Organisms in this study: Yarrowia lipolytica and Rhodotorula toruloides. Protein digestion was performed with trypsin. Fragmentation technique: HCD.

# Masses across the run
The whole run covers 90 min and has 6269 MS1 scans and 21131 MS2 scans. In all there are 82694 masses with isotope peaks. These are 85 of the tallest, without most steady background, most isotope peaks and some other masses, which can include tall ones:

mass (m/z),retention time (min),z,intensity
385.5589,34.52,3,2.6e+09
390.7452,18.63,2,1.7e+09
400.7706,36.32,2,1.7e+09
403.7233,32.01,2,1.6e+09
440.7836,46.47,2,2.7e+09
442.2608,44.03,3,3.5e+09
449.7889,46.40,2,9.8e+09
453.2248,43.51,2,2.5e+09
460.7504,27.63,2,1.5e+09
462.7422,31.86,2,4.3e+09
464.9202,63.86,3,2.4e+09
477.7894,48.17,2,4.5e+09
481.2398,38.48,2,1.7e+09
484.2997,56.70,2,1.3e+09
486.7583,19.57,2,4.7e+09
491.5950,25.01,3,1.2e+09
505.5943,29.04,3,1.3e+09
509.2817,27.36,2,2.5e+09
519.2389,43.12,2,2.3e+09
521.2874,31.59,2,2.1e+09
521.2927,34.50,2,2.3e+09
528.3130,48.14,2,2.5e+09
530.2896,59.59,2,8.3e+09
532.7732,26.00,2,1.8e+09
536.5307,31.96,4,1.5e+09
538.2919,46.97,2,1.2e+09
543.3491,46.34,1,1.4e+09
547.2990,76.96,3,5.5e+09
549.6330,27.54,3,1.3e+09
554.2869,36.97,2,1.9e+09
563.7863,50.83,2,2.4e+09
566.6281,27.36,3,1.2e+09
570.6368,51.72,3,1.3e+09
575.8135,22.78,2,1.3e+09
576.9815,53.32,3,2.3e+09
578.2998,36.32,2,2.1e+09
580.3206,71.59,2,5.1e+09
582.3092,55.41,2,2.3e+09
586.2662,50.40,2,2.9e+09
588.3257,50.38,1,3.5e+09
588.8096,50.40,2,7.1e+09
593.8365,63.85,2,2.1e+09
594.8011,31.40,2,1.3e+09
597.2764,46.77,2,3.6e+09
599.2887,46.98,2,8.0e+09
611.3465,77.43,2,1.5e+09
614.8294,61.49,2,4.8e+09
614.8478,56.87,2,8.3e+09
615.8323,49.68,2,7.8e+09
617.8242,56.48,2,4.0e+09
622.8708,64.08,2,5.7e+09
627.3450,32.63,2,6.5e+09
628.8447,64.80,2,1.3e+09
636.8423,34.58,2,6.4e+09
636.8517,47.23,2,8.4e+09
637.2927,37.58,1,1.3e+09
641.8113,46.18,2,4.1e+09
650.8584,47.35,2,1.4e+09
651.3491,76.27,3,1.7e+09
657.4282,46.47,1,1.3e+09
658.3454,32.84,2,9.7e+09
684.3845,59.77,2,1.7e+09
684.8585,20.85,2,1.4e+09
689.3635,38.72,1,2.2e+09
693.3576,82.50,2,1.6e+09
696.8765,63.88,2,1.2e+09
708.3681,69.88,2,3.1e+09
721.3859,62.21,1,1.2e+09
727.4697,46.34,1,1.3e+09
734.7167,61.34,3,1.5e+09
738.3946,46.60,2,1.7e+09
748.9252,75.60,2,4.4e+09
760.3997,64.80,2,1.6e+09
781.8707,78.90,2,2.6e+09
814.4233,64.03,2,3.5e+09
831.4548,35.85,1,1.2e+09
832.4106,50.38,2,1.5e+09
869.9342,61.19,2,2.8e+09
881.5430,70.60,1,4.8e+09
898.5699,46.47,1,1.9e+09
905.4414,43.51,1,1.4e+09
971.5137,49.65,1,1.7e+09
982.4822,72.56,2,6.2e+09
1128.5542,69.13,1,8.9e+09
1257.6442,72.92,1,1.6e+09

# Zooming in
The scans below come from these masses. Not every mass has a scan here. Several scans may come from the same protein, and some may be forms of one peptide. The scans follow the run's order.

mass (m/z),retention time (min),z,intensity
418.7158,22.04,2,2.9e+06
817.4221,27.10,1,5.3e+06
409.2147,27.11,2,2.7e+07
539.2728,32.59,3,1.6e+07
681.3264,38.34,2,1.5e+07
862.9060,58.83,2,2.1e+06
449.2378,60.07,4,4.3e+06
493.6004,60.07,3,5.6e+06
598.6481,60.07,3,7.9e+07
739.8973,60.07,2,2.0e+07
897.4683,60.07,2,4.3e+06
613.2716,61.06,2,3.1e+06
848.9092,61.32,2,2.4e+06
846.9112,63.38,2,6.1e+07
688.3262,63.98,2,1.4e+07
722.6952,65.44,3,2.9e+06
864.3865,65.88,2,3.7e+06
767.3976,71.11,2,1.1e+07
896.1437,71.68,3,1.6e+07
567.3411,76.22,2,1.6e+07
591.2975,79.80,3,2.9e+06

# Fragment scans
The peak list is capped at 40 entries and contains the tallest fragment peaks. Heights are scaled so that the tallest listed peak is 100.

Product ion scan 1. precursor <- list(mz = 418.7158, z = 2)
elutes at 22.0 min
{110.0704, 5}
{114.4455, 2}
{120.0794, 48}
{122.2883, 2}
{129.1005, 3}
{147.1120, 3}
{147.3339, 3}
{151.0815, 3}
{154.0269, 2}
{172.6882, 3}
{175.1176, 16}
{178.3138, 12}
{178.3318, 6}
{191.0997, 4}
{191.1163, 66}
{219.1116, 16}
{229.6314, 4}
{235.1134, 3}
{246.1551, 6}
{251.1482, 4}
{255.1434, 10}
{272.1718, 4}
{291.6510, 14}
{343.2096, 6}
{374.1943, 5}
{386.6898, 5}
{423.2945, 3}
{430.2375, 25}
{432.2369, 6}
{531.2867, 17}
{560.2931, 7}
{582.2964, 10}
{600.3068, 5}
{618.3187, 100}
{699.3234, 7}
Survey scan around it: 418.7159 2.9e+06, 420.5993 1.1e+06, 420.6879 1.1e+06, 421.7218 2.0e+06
Proposed sequence: AFSTSAPR
P(correct): 98%
Identified fragments:
imm(F)	120.0794
y1	175.1176
a2	191.1163
b2	219.1116
y2-NH3	255.1434
y2	272.1718
y3	343.2096
y7-H2O^2	374.1943
y4	430.2375
y5	531.2867
y6-H2O	600.3068
y6	618.3187

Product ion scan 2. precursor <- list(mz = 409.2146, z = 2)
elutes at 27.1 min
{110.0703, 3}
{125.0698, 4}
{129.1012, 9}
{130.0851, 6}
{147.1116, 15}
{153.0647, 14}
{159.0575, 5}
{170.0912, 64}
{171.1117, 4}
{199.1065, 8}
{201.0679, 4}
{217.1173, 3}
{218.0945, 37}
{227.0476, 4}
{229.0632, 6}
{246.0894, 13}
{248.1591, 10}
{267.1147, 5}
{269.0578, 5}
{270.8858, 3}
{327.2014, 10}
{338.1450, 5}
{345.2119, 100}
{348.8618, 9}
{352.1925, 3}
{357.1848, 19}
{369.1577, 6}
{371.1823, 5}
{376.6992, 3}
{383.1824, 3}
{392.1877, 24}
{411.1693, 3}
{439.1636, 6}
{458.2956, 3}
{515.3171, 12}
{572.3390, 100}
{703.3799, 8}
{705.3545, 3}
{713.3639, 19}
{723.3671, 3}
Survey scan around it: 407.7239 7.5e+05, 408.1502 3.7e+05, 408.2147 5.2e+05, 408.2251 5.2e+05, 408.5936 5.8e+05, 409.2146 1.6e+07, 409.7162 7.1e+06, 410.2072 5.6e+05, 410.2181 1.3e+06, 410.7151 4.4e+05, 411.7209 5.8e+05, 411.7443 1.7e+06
Proposed sequence: NMGGIPTK
P(correct): 99%
Identified fragments:
y1-H2O	129.1012
y1-NH3	130.0851
y1	147.1116
GI internal	171.1117
PT internal	199.1065
a2	218.0945
b2-NH3	229.0632
b2	246.0894
y2	248.1591
y3-H2O	327.2014
y3	345.2119
y7^2	352.1925
y4	458.2956
y5	515.3171
y6	572.3390
y7	703.3799

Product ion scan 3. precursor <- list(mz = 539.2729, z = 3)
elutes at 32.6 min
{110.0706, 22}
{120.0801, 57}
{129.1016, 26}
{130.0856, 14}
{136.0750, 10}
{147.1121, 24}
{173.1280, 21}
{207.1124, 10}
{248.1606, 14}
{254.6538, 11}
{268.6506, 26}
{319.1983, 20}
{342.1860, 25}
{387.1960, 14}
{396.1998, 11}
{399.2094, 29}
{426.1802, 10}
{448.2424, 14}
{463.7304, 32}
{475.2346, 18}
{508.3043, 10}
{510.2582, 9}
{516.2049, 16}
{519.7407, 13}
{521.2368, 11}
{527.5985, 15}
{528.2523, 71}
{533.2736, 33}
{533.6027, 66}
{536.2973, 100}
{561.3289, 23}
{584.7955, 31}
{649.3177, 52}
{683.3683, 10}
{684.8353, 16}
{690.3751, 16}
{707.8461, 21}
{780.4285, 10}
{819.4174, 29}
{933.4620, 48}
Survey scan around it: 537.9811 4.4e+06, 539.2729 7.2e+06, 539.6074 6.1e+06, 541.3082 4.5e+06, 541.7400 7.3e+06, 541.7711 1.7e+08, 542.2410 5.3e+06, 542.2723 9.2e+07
Proposed sequence: RIEHFNEELEATK
P(correct): 99%
Identified fragments:
imm(H)	110.0706
imm(F)	120.0801
y1-H2O	129.1016
y1-NH3	130.0856
y1	147.1121
y2	248.1606
b4^2	268.6506
y3	319.1983
b5^2	342.1860
b6^2	399.2094
y4	448.2424
b7^2	463.7304
a4	508.3043
b8-NH3^2	519.7407
b8^2	528.2523
parent-H2O^3	533.2736
parent-NH3^3	533.6027
b4	536.2973
y5	561.3289
b9^2	584.7955
b10^2	649.3177
b5	683.3683
b11^2	684.8353
y6	690.3751
y7	819.4174
y8	933.4620

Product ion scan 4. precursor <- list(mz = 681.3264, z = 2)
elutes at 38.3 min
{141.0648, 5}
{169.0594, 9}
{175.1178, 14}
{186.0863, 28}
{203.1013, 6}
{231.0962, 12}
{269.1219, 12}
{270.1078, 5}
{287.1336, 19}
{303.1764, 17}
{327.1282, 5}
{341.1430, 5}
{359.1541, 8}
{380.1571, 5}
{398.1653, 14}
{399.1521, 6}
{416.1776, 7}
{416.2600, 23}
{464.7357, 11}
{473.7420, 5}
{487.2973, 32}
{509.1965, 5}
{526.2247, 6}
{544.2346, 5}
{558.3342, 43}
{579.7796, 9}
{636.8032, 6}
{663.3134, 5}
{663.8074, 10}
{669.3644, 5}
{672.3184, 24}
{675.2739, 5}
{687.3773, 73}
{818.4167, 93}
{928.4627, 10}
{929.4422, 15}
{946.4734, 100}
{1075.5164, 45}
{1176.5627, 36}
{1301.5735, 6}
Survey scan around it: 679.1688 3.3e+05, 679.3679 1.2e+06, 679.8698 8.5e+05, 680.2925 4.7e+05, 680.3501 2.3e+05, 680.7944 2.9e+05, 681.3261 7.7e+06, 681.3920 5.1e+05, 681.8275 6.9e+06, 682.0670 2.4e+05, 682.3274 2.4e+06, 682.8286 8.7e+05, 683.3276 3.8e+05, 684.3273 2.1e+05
Proposed sequence: ANTEQMEAALQR
P(correct): 99%
Identified fragments:
b2-NH3	169.0594
y1	175.1178
b2	186.0863
TE-CO internal	203.1013
TE internal	231.0962
b3-H2O	269.1219
b3-NH3	270.1078
b3	287.1336
y2	303.1764
TEQ-H2O internal	341.1430
TEQ internal	359.1541
b4-H2O	398.1653
b4-NH3	399.1521
b4	416.1776
y3	416.2600
y8-H2O^2	464.7357
y8^2	473.7420
y4	487.2973
b5-H2O	526.2247
b5	544.2346
y5	558.3342
y10-H2O^2	579.7796
y11-H2O^2	636.8032
y6-H2O	669.3644
parent-H2O^2	672.3184
b6	675.2739
y6	687.3773
y7	818.4167
y8-H2O	928.4627
y8-NH3	929.4422
y8	946.4734
y9	1075.5164
y10	1176.5627

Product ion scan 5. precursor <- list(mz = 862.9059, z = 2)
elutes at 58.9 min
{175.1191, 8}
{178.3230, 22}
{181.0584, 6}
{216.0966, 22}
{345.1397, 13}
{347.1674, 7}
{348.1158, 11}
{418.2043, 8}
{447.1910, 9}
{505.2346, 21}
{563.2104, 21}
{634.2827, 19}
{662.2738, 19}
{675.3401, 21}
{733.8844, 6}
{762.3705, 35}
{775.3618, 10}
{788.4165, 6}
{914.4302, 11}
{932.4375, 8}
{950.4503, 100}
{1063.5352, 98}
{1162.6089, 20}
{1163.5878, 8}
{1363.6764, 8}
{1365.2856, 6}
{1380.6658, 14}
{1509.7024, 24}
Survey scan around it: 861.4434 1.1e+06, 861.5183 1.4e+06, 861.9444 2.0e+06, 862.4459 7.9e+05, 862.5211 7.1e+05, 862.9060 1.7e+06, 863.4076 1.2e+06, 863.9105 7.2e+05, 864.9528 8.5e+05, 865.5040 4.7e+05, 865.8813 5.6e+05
Proposed sequence: SQEW[+31.9898]VLSTSGLSAGDR
P(correct): 90%
Identified fragments:
y1	175.1191
b2	216.0966
b3	345.1397
y3	347.1674
EW[+31.9898] internal	348.1158
y4	418.2043
y5	505.2346
b4	563.2104
a5	634.2827
b5	662.2738
y7	675.3401
y8	762.3705
b6	775.3618
y10-H2O	932.4375
y10	950.4503
y11	1063.5352
y12	1162.6089
y13	1380.6658
y14	1509.7024

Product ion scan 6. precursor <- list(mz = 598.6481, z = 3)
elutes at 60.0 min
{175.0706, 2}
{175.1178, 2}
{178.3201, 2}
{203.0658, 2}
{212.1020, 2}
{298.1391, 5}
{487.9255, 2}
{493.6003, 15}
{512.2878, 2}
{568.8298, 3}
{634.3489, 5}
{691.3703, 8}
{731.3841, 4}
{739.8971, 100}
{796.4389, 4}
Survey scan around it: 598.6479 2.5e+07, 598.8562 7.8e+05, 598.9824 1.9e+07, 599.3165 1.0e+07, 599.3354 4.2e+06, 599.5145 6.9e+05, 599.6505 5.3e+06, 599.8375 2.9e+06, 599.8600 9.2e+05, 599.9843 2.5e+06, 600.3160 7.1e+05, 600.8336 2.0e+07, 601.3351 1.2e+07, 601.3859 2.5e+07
Proposed sequence: DSIPNMLLAEHEIRR
P(correct): 99%
Identified fragments:
a2	175.0706
y1	175.1178
b2	203.0658
PN internal	212.1020
b3-H2O	298.1391
y12^3	493.6003
y8^2	512.2878
y9^2	568.8298
y10^2	634.3489
y11^2	691.3703
y12-NH3^2	731.3841
y12^2	739.8971
y13^2	796.4389

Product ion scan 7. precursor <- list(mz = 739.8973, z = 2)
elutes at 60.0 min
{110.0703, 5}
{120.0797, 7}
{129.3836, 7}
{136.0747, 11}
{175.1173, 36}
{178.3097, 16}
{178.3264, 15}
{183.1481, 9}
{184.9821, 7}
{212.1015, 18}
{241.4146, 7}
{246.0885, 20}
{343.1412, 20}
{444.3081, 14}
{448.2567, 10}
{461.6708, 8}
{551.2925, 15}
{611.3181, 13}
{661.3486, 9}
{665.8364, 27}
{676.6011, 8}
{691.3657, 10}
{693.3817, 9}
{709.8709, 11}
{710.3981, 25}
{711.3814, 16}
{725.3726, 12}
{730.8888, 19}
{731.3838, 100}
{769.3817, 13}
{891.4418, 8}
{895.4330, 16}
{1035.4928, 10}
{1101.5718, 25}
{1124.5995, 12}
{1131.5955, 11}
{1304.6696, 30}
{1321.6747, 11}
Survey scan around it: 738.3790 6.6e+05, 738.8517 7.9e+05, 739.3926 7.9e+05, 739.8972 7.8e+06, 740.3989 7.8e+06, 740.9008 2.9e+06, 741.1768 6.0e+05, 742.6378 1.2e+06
Proposed sequence: PNMLLAEHEIRR
P(correct): 99%
Identified fragments:
imm(H)	110.0703
y1	175.1173
b2	212.1015
NM internal	246.0885
b3	343.1412
y3	444.3081
b5-H2O	551.2925
y11^2	691.3657
y5-NH3	693.3817
y5	710.3981
parent-H2O^2	730.8888
parent-NH3^2	731.3838
b7	769.3817
b9	1035.4928
b11	1304.6696

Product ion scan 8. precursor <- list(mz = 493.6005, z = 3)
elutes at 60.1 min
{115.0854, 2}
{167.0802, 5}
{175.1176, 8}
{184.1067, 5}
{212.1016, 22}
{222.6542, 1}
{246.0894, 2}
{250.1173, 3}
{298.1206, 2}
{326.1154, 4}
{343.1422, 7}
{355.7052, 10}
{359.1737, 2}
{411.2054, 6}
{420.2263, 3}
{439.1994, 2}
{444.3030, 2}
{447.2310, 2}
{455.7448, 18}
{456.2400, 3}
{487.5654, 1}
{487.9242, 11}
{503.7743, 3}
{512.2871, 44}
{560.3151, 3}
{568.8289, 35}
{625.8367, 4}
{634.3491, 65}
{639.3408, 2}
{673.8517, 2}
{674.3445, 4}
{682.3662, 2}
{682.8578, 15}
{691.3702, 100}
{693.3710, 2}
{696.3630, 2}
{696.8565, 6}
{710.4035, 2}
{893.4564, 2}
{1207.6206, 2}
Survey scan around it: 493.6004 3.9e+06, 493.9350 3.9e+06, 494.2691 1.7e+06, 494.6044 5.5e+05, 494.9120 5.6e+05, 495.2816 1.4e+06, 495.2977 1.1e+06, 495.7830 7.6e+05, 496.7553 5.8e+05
Same neutral mass as scan 7, in a different charge state and at about the same time. Shared peaks include scan 7's b2, b3, y1, y3, y5 and y11^2.
Proposed sequence: PNMLLAEHEIRR
P(correct): 99%
Identified fragments:
y1	175.1176
a2	184.1067
b2	212.1016
y3^2	222.6542
NM internal	246.0894
b3-NH3	326.1154
b3	343.1422
y5^2	355.7052
NML internal	359.1737
y6^2	420.2263
b4-NH3	439.1994
y3	444.3030
y7-NH3^2	447.2310
y7^2	455.7448
parent-NH3^3	487.9242
y8-NH3^2	503.7743
y8^2	512.2871
y9-NH3^2	560.3151
y9^2	568.8289
y10-NH3^2	625.8367
y10^2	634.3491
y11-H2O^2	682.3662
y11-NH3^2	682.8578
y11^2	691.3702
y5-NH3	693.3710
y5	710.4035
y7-NH3	893.4564

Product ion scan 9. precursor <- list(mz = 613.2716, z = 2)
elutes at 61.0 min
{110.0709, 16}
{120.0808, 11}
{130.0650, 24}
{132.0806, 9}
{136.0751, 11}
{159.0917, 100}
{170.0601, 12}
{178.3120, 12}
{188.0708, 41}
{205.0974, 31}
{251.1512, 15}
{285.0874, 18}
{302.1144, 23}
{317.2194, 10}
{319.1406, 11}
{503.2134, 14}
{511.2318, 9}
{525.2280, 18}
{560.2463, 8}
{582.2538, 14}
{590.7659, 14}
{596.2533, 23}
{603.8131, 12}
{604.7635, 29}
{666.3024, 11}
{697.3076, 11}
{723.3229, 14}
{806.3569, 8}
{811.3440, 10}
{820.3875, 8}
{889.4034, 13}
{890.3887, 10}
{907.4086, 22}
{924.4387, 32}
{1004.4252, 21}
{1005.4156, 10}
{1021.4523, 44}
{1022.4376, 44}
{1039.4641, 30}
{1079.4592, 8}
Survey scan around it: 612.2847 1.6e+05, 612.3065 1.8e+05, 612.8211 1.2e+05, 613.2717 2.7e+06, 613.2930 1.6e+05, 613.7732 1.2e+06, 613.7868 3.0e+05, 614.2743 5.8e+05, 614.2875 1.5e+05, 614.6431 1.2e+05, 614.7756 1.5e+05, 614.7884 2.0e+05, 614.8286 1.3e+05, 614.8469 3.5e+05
Proposed sequence: WDLNHGPSNW
P(correct): 99%
Identified fragments:
imm(H)	110.0709
imm(W)	159.0917
y1	205.0974
b2	302.1144
y2	319.1406
b9^2	511.2318
y5	560.2463
parent-NH3^2	604.7635
b5	666.3024
y6	697.3076
b6	723.3229
y7	811.3440
b8-H2O	889.4034
b8-NH3	890.3887
b8	907.4086
y8	924.4387
b9-NH3	1004.4252
b9	1021.4523
y9-NH3	1022.4376
y9	1039.4641

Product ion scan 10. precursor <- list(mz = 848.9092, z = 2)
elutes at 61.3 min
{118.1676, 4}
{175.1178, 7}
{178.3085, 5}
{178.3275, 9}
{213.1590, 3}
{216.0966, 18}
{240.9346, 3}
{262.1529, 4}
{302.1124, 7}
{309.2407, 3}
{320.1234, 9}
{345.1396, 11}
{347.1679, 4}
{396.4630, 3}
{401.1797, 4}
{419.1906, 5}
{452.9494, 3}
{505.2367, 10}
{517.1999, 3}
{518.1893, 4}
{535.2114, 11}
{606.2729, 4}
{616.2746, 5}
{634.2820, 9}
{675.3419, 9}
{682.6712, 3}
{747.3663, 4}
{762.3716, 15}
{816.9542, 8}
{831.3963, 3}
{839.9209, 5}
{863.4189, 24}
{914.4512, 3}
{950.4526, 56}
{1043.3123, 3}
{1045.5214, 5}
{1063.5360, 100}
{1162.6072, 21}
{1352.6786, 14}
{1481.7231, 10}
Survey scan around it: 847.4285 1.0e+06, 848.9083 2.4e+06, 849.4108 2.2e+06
Relative to scan 5, the neutral mass is about 27.99 Da lighter. Recurring here: that scan's y1, y3, y5, y7, y8, y10, y11 and y12. Shifted by that mass: that scan's b4 to 535.2114, b5 to 634.2820, b6 to 747.3663, y13 to 1352.6786, y14 to 1481.7231.
Proposed sequence: SQEW[+3.9949]VLSTSGLSAGDR
P(correct): 90%
Identified fragments:
y1	175.1178
VL internal	213.1590
b2	216.0966
EW[+3.9949]-H2O internal	302.1124
EW[+3.9949] internal	320.1234
b3	345.1396
y3	347.1679
y4-NH3	401.1797
EW[+3.9949]V internal	419.1906
y5	505.2367
b4-H2O	517.1999
b4-NH3	518.1893
b4	535.2114
b5-H2O	616.2746
b5	634.2820
y7	675.3419
b6	747.3663
y8	762.3716
y9	863.4189
y10	950.4526
y11-H2O	1045.5214
y11	1063.5360
y12	1162.6072
y13	1352.6786
y14	1481.7231

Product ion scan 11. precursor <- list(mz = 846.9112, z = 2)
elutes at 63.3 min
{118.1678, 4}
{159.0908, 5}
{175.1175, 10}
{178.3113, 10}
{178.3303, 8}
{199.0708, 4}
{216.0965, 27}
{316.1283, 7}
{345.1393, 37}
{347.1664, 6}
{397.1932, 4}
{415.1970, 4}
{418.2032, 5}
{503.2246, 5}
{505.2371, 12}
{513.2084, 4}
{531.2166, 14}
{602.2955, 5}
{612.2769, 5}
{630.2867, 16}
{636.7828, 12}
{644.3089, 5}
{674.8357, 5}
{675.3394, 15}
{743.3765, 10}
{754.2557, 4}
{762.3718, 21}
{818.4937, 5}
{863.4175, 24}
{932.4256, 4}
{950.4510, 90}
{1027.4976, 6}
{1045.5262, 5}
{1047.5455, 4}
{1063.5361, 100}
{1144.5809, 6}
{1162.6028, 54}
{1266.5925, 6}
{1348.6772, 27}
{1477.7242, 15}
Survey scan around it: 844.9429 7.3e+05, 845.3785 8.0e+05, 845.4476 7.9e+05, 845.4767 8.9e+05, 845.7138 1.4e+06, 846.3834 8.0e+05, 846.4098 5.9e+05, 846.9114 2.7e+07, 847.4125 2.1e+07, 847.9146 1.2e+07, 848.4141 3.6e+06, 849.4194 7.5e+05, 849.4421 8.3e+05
Relative to scan 10, the neutral mass is about 4.00 Da lighter. Shared peaks include scan 10's y3, y5, y7, y8, y9, y10, y11 and y12. Moved by the same mass: that scan's b4 to 531.2166, b5 to 630.2867, b6 to 743.3765, y13 to 1348.6772, y14 to 1477.7242.
Proposed sequence: SQEWVLSTSGLSAGDR
P(correct): 99%
Identified fragments:
imm(W)	159.0908
y1	175.1175
b2-NH3	199.0708
b2	216.0965
EW internal	316.1283
b3	345.1393
y3	347.1664
EWV internal	415.1970
y4	418.2032
a4	503.2246
y5	505.2371
b4-H2O	513.2084
b4	531.2166
a5	602.2955
b5-H2O	612.2769
b5	630.2867
y7	675.3394
b6	743.3765
y8	762.3718
y9	863.4175
y10	950.4510
y11-H2O	1045.5262
y11	1063.5361
y12	1162.6028
y13	1348.6772
y14	1477.7242

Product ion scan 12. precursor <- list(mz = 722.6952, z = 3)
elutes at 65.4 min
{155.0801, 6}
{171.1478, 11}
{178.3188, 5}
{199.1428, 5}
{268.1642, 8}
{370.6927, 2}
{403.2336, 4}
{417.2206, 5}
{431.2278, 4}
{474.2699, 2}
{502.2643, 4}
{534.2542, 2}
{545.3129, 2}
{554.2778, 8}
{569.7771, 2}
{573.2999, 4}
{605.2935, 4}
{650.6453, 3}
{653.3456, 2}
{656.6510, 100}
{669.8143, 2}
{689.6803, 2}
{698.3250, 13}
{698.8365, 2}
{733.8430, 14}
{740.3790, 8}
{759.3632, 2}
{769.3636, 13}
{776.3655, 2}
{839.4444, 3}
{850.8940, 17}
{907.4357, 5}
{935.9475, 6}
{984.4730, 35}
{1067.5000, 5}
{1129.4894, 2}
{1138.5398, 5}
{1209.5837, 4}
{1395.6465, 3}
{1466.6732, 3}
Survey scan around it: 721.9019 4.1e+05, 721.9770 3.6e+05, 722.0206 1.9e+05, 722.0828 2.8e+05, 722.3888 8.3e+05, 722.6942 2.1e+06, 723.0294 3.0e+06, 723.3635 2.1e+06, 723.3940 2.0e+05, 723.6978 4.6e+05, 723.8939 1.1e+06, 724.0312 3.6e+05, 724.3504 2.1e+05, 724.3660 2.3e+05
Proposed sequence: VVPGLYAAGEAAC[+125.0477]VSVHGANR
P(correct): 99%
Identified fragments:
PG internal	155.0801
a2	171.1478
b2	199.1428
PGL internal	268.1642
y7^2	370.6927
y4	417.2206
PGLY internal	431.2278
PGLYA internal	502.2643
y9^2	534.2542
y5	554.2778
y10^2	569.7771
PGLYAA internal	573.2999
y11^2	605.2935
y6	653.3456
y19^3	656.6510
y12^2	669.8143
y13^2	698.3250
y14^2	733.8430
y7	740.3790
y15^2	769.3636
y8	839.4444
y16^2	850.8940
y17^2	907.4357
y18^2	935.9475
y19^2	984.4730
y9	1067.5000
y10	1138.5398
y11	1209.5837
y13	1395.6465
y14	1466.6732

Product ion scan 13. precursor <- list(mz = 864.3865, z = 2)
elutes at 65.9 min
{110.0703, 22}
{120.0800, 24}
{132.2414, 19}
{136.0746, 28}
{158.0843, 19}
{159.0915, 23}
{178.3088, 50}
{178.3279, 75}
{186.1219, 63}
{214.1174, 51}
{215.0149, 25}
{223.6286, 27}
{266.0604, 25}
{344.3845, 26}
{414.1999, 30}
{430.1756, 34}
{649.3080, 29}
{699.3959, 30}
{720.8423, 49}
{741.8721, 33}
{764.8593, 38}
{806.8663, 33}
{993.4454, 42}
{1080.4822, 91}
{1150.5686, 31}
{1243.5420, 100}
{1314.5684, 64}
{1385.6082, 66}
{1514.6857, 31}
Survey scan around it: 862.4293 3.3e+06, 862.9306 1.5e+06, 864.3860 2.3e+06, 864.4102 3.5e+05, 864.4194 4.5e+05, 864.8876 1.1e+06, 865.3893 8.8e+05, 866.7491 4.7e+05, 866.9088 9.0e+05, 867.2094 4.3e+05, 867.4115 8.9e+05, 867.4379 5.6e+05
Proposed sequence: NVEAAYSSDC[+125.0477]FQLR
P(correct): 90%
Identified fragments:
imm(F)	120.0800
imm(Y)	136.0746
a2	186.1219
b2	214.1174
b4	414.1999
y7	993.4454
y8	1080.4822
y9	1243.5420
y10	1314.5684
y11	1385.6082
y12	1514.6857

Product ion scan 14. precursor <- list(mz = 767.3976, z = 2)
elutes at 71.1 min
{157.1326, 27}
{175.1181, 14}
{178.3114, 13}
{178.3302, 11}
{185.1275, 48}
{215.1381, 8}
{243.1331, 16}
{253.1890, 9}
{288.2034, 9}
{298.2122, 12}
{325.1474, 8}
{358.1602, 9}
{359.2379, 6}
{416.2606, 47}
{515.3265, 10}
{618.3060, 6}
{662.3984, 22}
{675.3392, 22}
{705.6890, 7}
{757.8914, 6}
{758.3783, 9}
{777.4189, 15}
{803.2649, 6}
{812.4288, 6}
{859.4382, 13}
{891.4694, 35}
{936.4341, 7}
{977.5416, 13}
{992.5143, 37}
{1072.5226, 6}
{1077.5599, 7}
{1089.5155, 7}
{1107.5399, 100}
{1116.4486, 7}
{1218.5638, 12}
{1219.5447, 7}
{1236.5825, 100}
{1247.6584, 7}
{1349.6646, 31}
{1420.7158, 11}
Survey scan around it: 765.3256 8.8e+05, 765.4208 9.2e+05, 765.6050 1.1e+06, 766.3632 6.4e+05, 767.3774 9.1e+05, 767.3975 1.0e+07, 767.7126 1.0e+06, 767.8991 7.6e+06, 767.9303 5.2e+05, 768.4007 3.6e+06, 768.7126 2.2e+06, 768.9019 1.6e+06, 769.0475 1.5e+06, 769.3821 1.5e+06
Proposed sequence: IAIEDTNDFVGALR
P(correct): 99%
Identified fragments:
a2	157.1326
y1	175.1181
b2	185.1275
IE-CO internal	215.1381
IE internal	243.1331
y2	288.2034
b3	298.2122
IED internal	358.1602
y3	359.2379
y4	416.2606
y5	515.3265
y6	662.3984
y12^2	675.3392
y7	777.4189
y8	891.4694
y9	992.5143
y10-H2O	1089.5155
y10	1107.5399
y11-H2O	1218.5638
y11-NH3	1219.5447
y11	1236.5825
y12	1349.6646
y13	1420.7158

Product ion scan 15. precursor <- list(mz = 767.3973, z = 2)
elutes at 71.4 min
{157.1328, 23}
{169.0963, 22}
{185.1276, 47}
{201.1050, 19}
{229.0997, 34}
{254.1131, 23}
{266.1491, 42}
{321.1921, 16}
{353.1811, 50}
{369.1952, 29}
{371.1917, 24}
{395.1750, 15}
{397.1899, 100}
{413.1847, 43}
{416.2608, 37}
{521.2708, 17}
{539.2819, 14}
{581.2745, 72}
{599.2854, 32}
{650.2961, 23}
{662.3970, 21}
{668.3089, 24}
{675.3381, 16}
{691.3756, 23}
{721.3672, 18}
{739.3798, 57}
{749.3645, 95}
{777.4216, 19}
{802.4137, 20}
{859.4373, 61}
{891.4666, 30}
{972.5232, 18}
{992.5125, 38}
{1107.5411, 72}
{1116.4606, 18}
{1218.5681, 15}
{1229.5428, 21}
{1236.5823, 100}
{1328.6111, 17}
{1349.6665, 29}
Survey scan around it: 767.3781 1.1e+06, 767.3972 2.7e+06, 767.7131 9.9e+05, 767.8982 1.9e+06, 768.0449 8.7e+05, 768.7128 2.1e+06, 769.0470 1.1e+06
Same precursor as scan 14 and at about the same time. Recurring here: that scan's y6, y7, y8, y9, y10, y11, y12 and y12^2.
Proposed sequence: IAIEDTNDFVGALR
P(correct): 99%
Identified fragments:
a2	157.1328
b2	185.1276
y4	416.2608
y6	662.3970
y12^2	675.3381
y7	777.4216
y8	891.4666
y9	992.5125
y10	1107.5411
y11-H2O	1218.5681
y11	1236.5823
y12	1349.6665

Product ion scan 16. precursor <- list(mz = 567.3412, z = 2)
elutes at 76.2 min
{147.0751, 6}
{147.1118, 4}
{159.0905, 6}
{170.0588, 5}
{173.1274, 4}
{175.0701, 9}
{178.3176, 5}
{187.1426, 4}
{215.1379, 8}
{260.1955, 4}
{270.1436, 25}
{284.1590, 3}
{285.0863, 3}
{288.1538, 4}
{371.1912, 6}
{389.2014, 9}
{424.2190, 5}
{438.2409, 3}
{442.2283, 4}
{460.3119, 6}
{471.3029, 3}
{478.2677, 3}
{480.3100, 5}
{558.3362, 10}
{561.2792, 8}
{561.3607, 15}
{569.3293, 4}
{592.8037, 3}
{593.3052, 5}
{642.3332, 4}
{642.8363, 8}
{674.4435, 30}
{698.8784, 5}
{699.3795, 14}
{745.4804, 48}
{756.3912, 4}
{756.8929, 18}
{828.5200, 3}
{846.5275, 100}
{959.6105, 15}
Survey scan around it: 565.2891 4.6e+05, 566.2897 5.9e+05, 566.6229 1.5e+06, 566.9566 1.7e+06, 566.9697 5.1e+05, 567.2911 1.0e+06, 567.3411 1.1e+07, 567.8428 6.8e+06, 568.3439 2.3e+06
Proposed sequence: SSITALTSILK
P(correct): 99%
Identified fragments:
a2	147.0751
y1	147.1118
b2	175.0701
IT-CO internal	187.1426
IT internal	215.1379
y2	260.1955
b3-H2O	270.1436
b3	288.1538
b4-H2O	371.1912
b4	389.2014
b5-H2O	442.2283
y4	460.3119
y9-H2O^2	471.3029
y9^2	480.3100
parent-H2O^2	558.3362
y5	561.3607
y6	674.4435
y7	745.4804
y8-H2O	828.5200
y8	846.5275
y9	959.6105

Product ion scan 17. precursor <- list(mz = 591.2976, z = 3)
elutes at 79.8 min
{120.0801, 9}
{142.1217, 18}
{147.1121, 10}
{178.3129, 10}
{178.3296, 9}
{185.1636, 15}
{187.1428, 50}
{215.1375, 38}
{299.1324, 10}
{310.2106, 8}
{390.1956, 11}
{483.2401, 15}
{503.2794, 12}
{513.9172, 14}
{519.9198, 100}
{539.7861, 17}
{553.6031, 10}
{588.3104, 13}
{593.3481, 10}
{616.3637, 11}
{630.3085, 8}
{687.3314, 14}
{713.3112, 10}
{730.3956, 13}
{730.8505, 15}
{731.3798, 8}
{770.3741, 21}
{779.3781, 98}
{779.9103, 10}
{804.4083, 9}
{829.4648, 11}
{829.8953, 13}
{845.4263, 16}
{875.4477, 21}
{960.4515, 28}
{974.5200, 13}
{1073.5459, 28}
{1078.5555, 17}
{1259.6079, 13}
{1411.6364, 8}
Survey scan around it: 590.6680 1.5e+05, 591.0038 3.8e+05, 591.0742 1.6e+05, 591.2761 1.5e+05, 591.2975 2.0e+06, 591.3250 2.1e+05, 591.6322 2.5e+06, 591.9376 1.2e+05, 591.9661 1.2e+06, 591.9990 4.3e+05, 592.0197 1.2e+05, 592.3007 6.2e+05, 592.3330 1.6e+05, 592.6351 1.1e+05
Proposed sequence: ITPSNWLDDHFWIK
P(correct): 99%
Identified fragments:
imm(F)	120.0801
y1	147.1121
a2	187.1428
b2	215.1375
PSN internal	299.1324
y12^3	519.9198
y13^3	553.6031
y4	593.3481
y9^2	630.3085
y10^2	687.3314
y5	730.3956
y11^2	730.8505
y12-H2O^2	770.3741
y12^2	779.3781
y13^2	829.8953
y6	845.4263
y7	960.4515
y8	1073.5459
y9	1259.6079

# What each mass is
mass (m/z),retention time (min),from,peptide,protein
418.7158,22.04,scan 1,AFSTSAPR,"Succinate dehydrogenase [ubiquinone] flavoprotein subunit, mitochondrial (A0A2T0A2W7)"
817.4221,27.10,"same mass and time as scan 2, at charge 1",NMGGIPTK,"Succinate dehydrogenase [ubiquinone] flavoprotein subunit, mitochondrial (A0A2T0A2W7)"
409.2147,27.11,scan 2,NMGGIPTK,"Succinate dehydrogenase [ubiquinone] flavoprotein subunit, mitochondrial (A0A2T0A2W7)"
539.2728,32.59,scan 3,RIEHFNEELEATK,P-loop containing nucleoside triphosphate hydrolase protein (A0A2T0AAQ8)
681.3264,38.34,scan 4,ANTEQMEAALQR,P-loop containing nucleoside triphosphate hydrolase protein (A0A2T0AAQ8)
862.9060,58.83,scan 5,SQEW[+31.9898]VLSTSGLSAGDR,Acyltransferase ChoActase/COT/CPT (A0A0K3CIB6)
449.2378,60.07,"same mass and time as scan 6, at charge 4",DSIPNMLLAEHEIRR,RHTO0S06e02366g1_1 (A0A061AVD2)
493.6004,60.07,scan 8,PNMLLAEHEIRR,RHTO0S06e02366g1_1 (A0A061AVD2)
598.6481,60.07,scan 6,DSIPNMLLAEHEIRR,RHTO0S06e02366g1_1 (A0A061AVD2)
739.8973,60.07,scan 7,PNMLLAEHEIRR,RHTO0S06e02366g1_1 (A0A061AVD2)
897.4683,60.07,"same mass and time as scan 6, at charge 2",DSIPNMLLAEHEIRR,RHTO0S06e02366g1_1 (A0A061AVD2)
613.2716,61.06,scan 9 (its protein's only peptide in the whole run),WDLNHGPSNW,BY PROTMAP: gi|472581890|gb|EMS19598.1| putative glycosyltransferase family 49 protein [Rhodosporidium toruloides NP11] gi|647394936|emb|CDR36171.1| RHTO0S01e15786g1_1 [Rhodosporidium toruloides] (A0A0K3C7Q7) (rests on one peptide)
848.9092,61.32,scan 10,SQEW[+3.9949]VLSTSGLSAGDR,Acyltransferase ChoActase/COT/CPT (A0A0K3CIB6)
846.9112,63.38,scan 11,SQEWVLSTSGLSAGDR,Acyltransferase ChoActase/COT/CPT (A0A0K3CIB6)
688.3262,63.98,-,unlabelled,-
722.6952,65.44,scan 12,VVPGLYAAGEAAC[+125.0477]VSVHGANR,"Succinate dehydrogenase [ubiquinone] flavoprotein subunit, mitochondrial (A0A2T0A2W7)"
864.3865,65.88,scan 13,NVEAAYSSDC[+125.0477]FQLR,P-loop containing nucleoside triphosphate hydrolase protein (A0A2T0AAQ8)
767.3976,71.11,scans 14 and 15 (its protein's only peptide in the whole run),IAIEDTNDFVGALR,RING-type domain-containing protein (A0A2T0A9Y5) (rests on one peptide)
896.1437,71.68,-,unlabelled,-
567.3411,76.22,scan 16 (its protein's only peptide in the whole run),SSITALTSILK,Proteophosphoglycan ppg4 (A0A0K3CRV9) (rests on one peptide)
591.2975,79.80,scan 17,ITPSNWLDDHFWIK,Acyltransferase ChoActase/COT/CPT (A0A0K3CIB6)

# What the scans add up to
- Scans 1, 2 and 12: 3 peptides of Succinate dehydrogenase [ubiquinone] flavoprotein subunit, mitochondrial (AAT19DRAFT_16281, A0A2T0A2W7). These scans cover residues 17-24, 398-405 and 421-441 of its 717 residues.
- Scans 3, 4 and 13: 3 peptides of P-loop containing nucleoside triphosphate hydrolase protein (AAT19DRAFT_14112, A0A2T0AAQ8). These scans cover residues 279-290, 674-687 and 876-888 of its 1135 residues.
- Scans 5, 10, 11 and 17: 2 peptides of Acyltransferase ChoActase/COT/CPT (FGENESH: predicted gene_8.83, A0A0K3CIB6). These scans cover residues 138-151 and 615-630 of its 704 residues.
- Scans 6, 7 and 8: 2 peptides of RHTO0S06e02366g1_1 (RHTO0S_06e02366g, A0A061AVD2). These scans cover residues 117-131 of its 131 residues.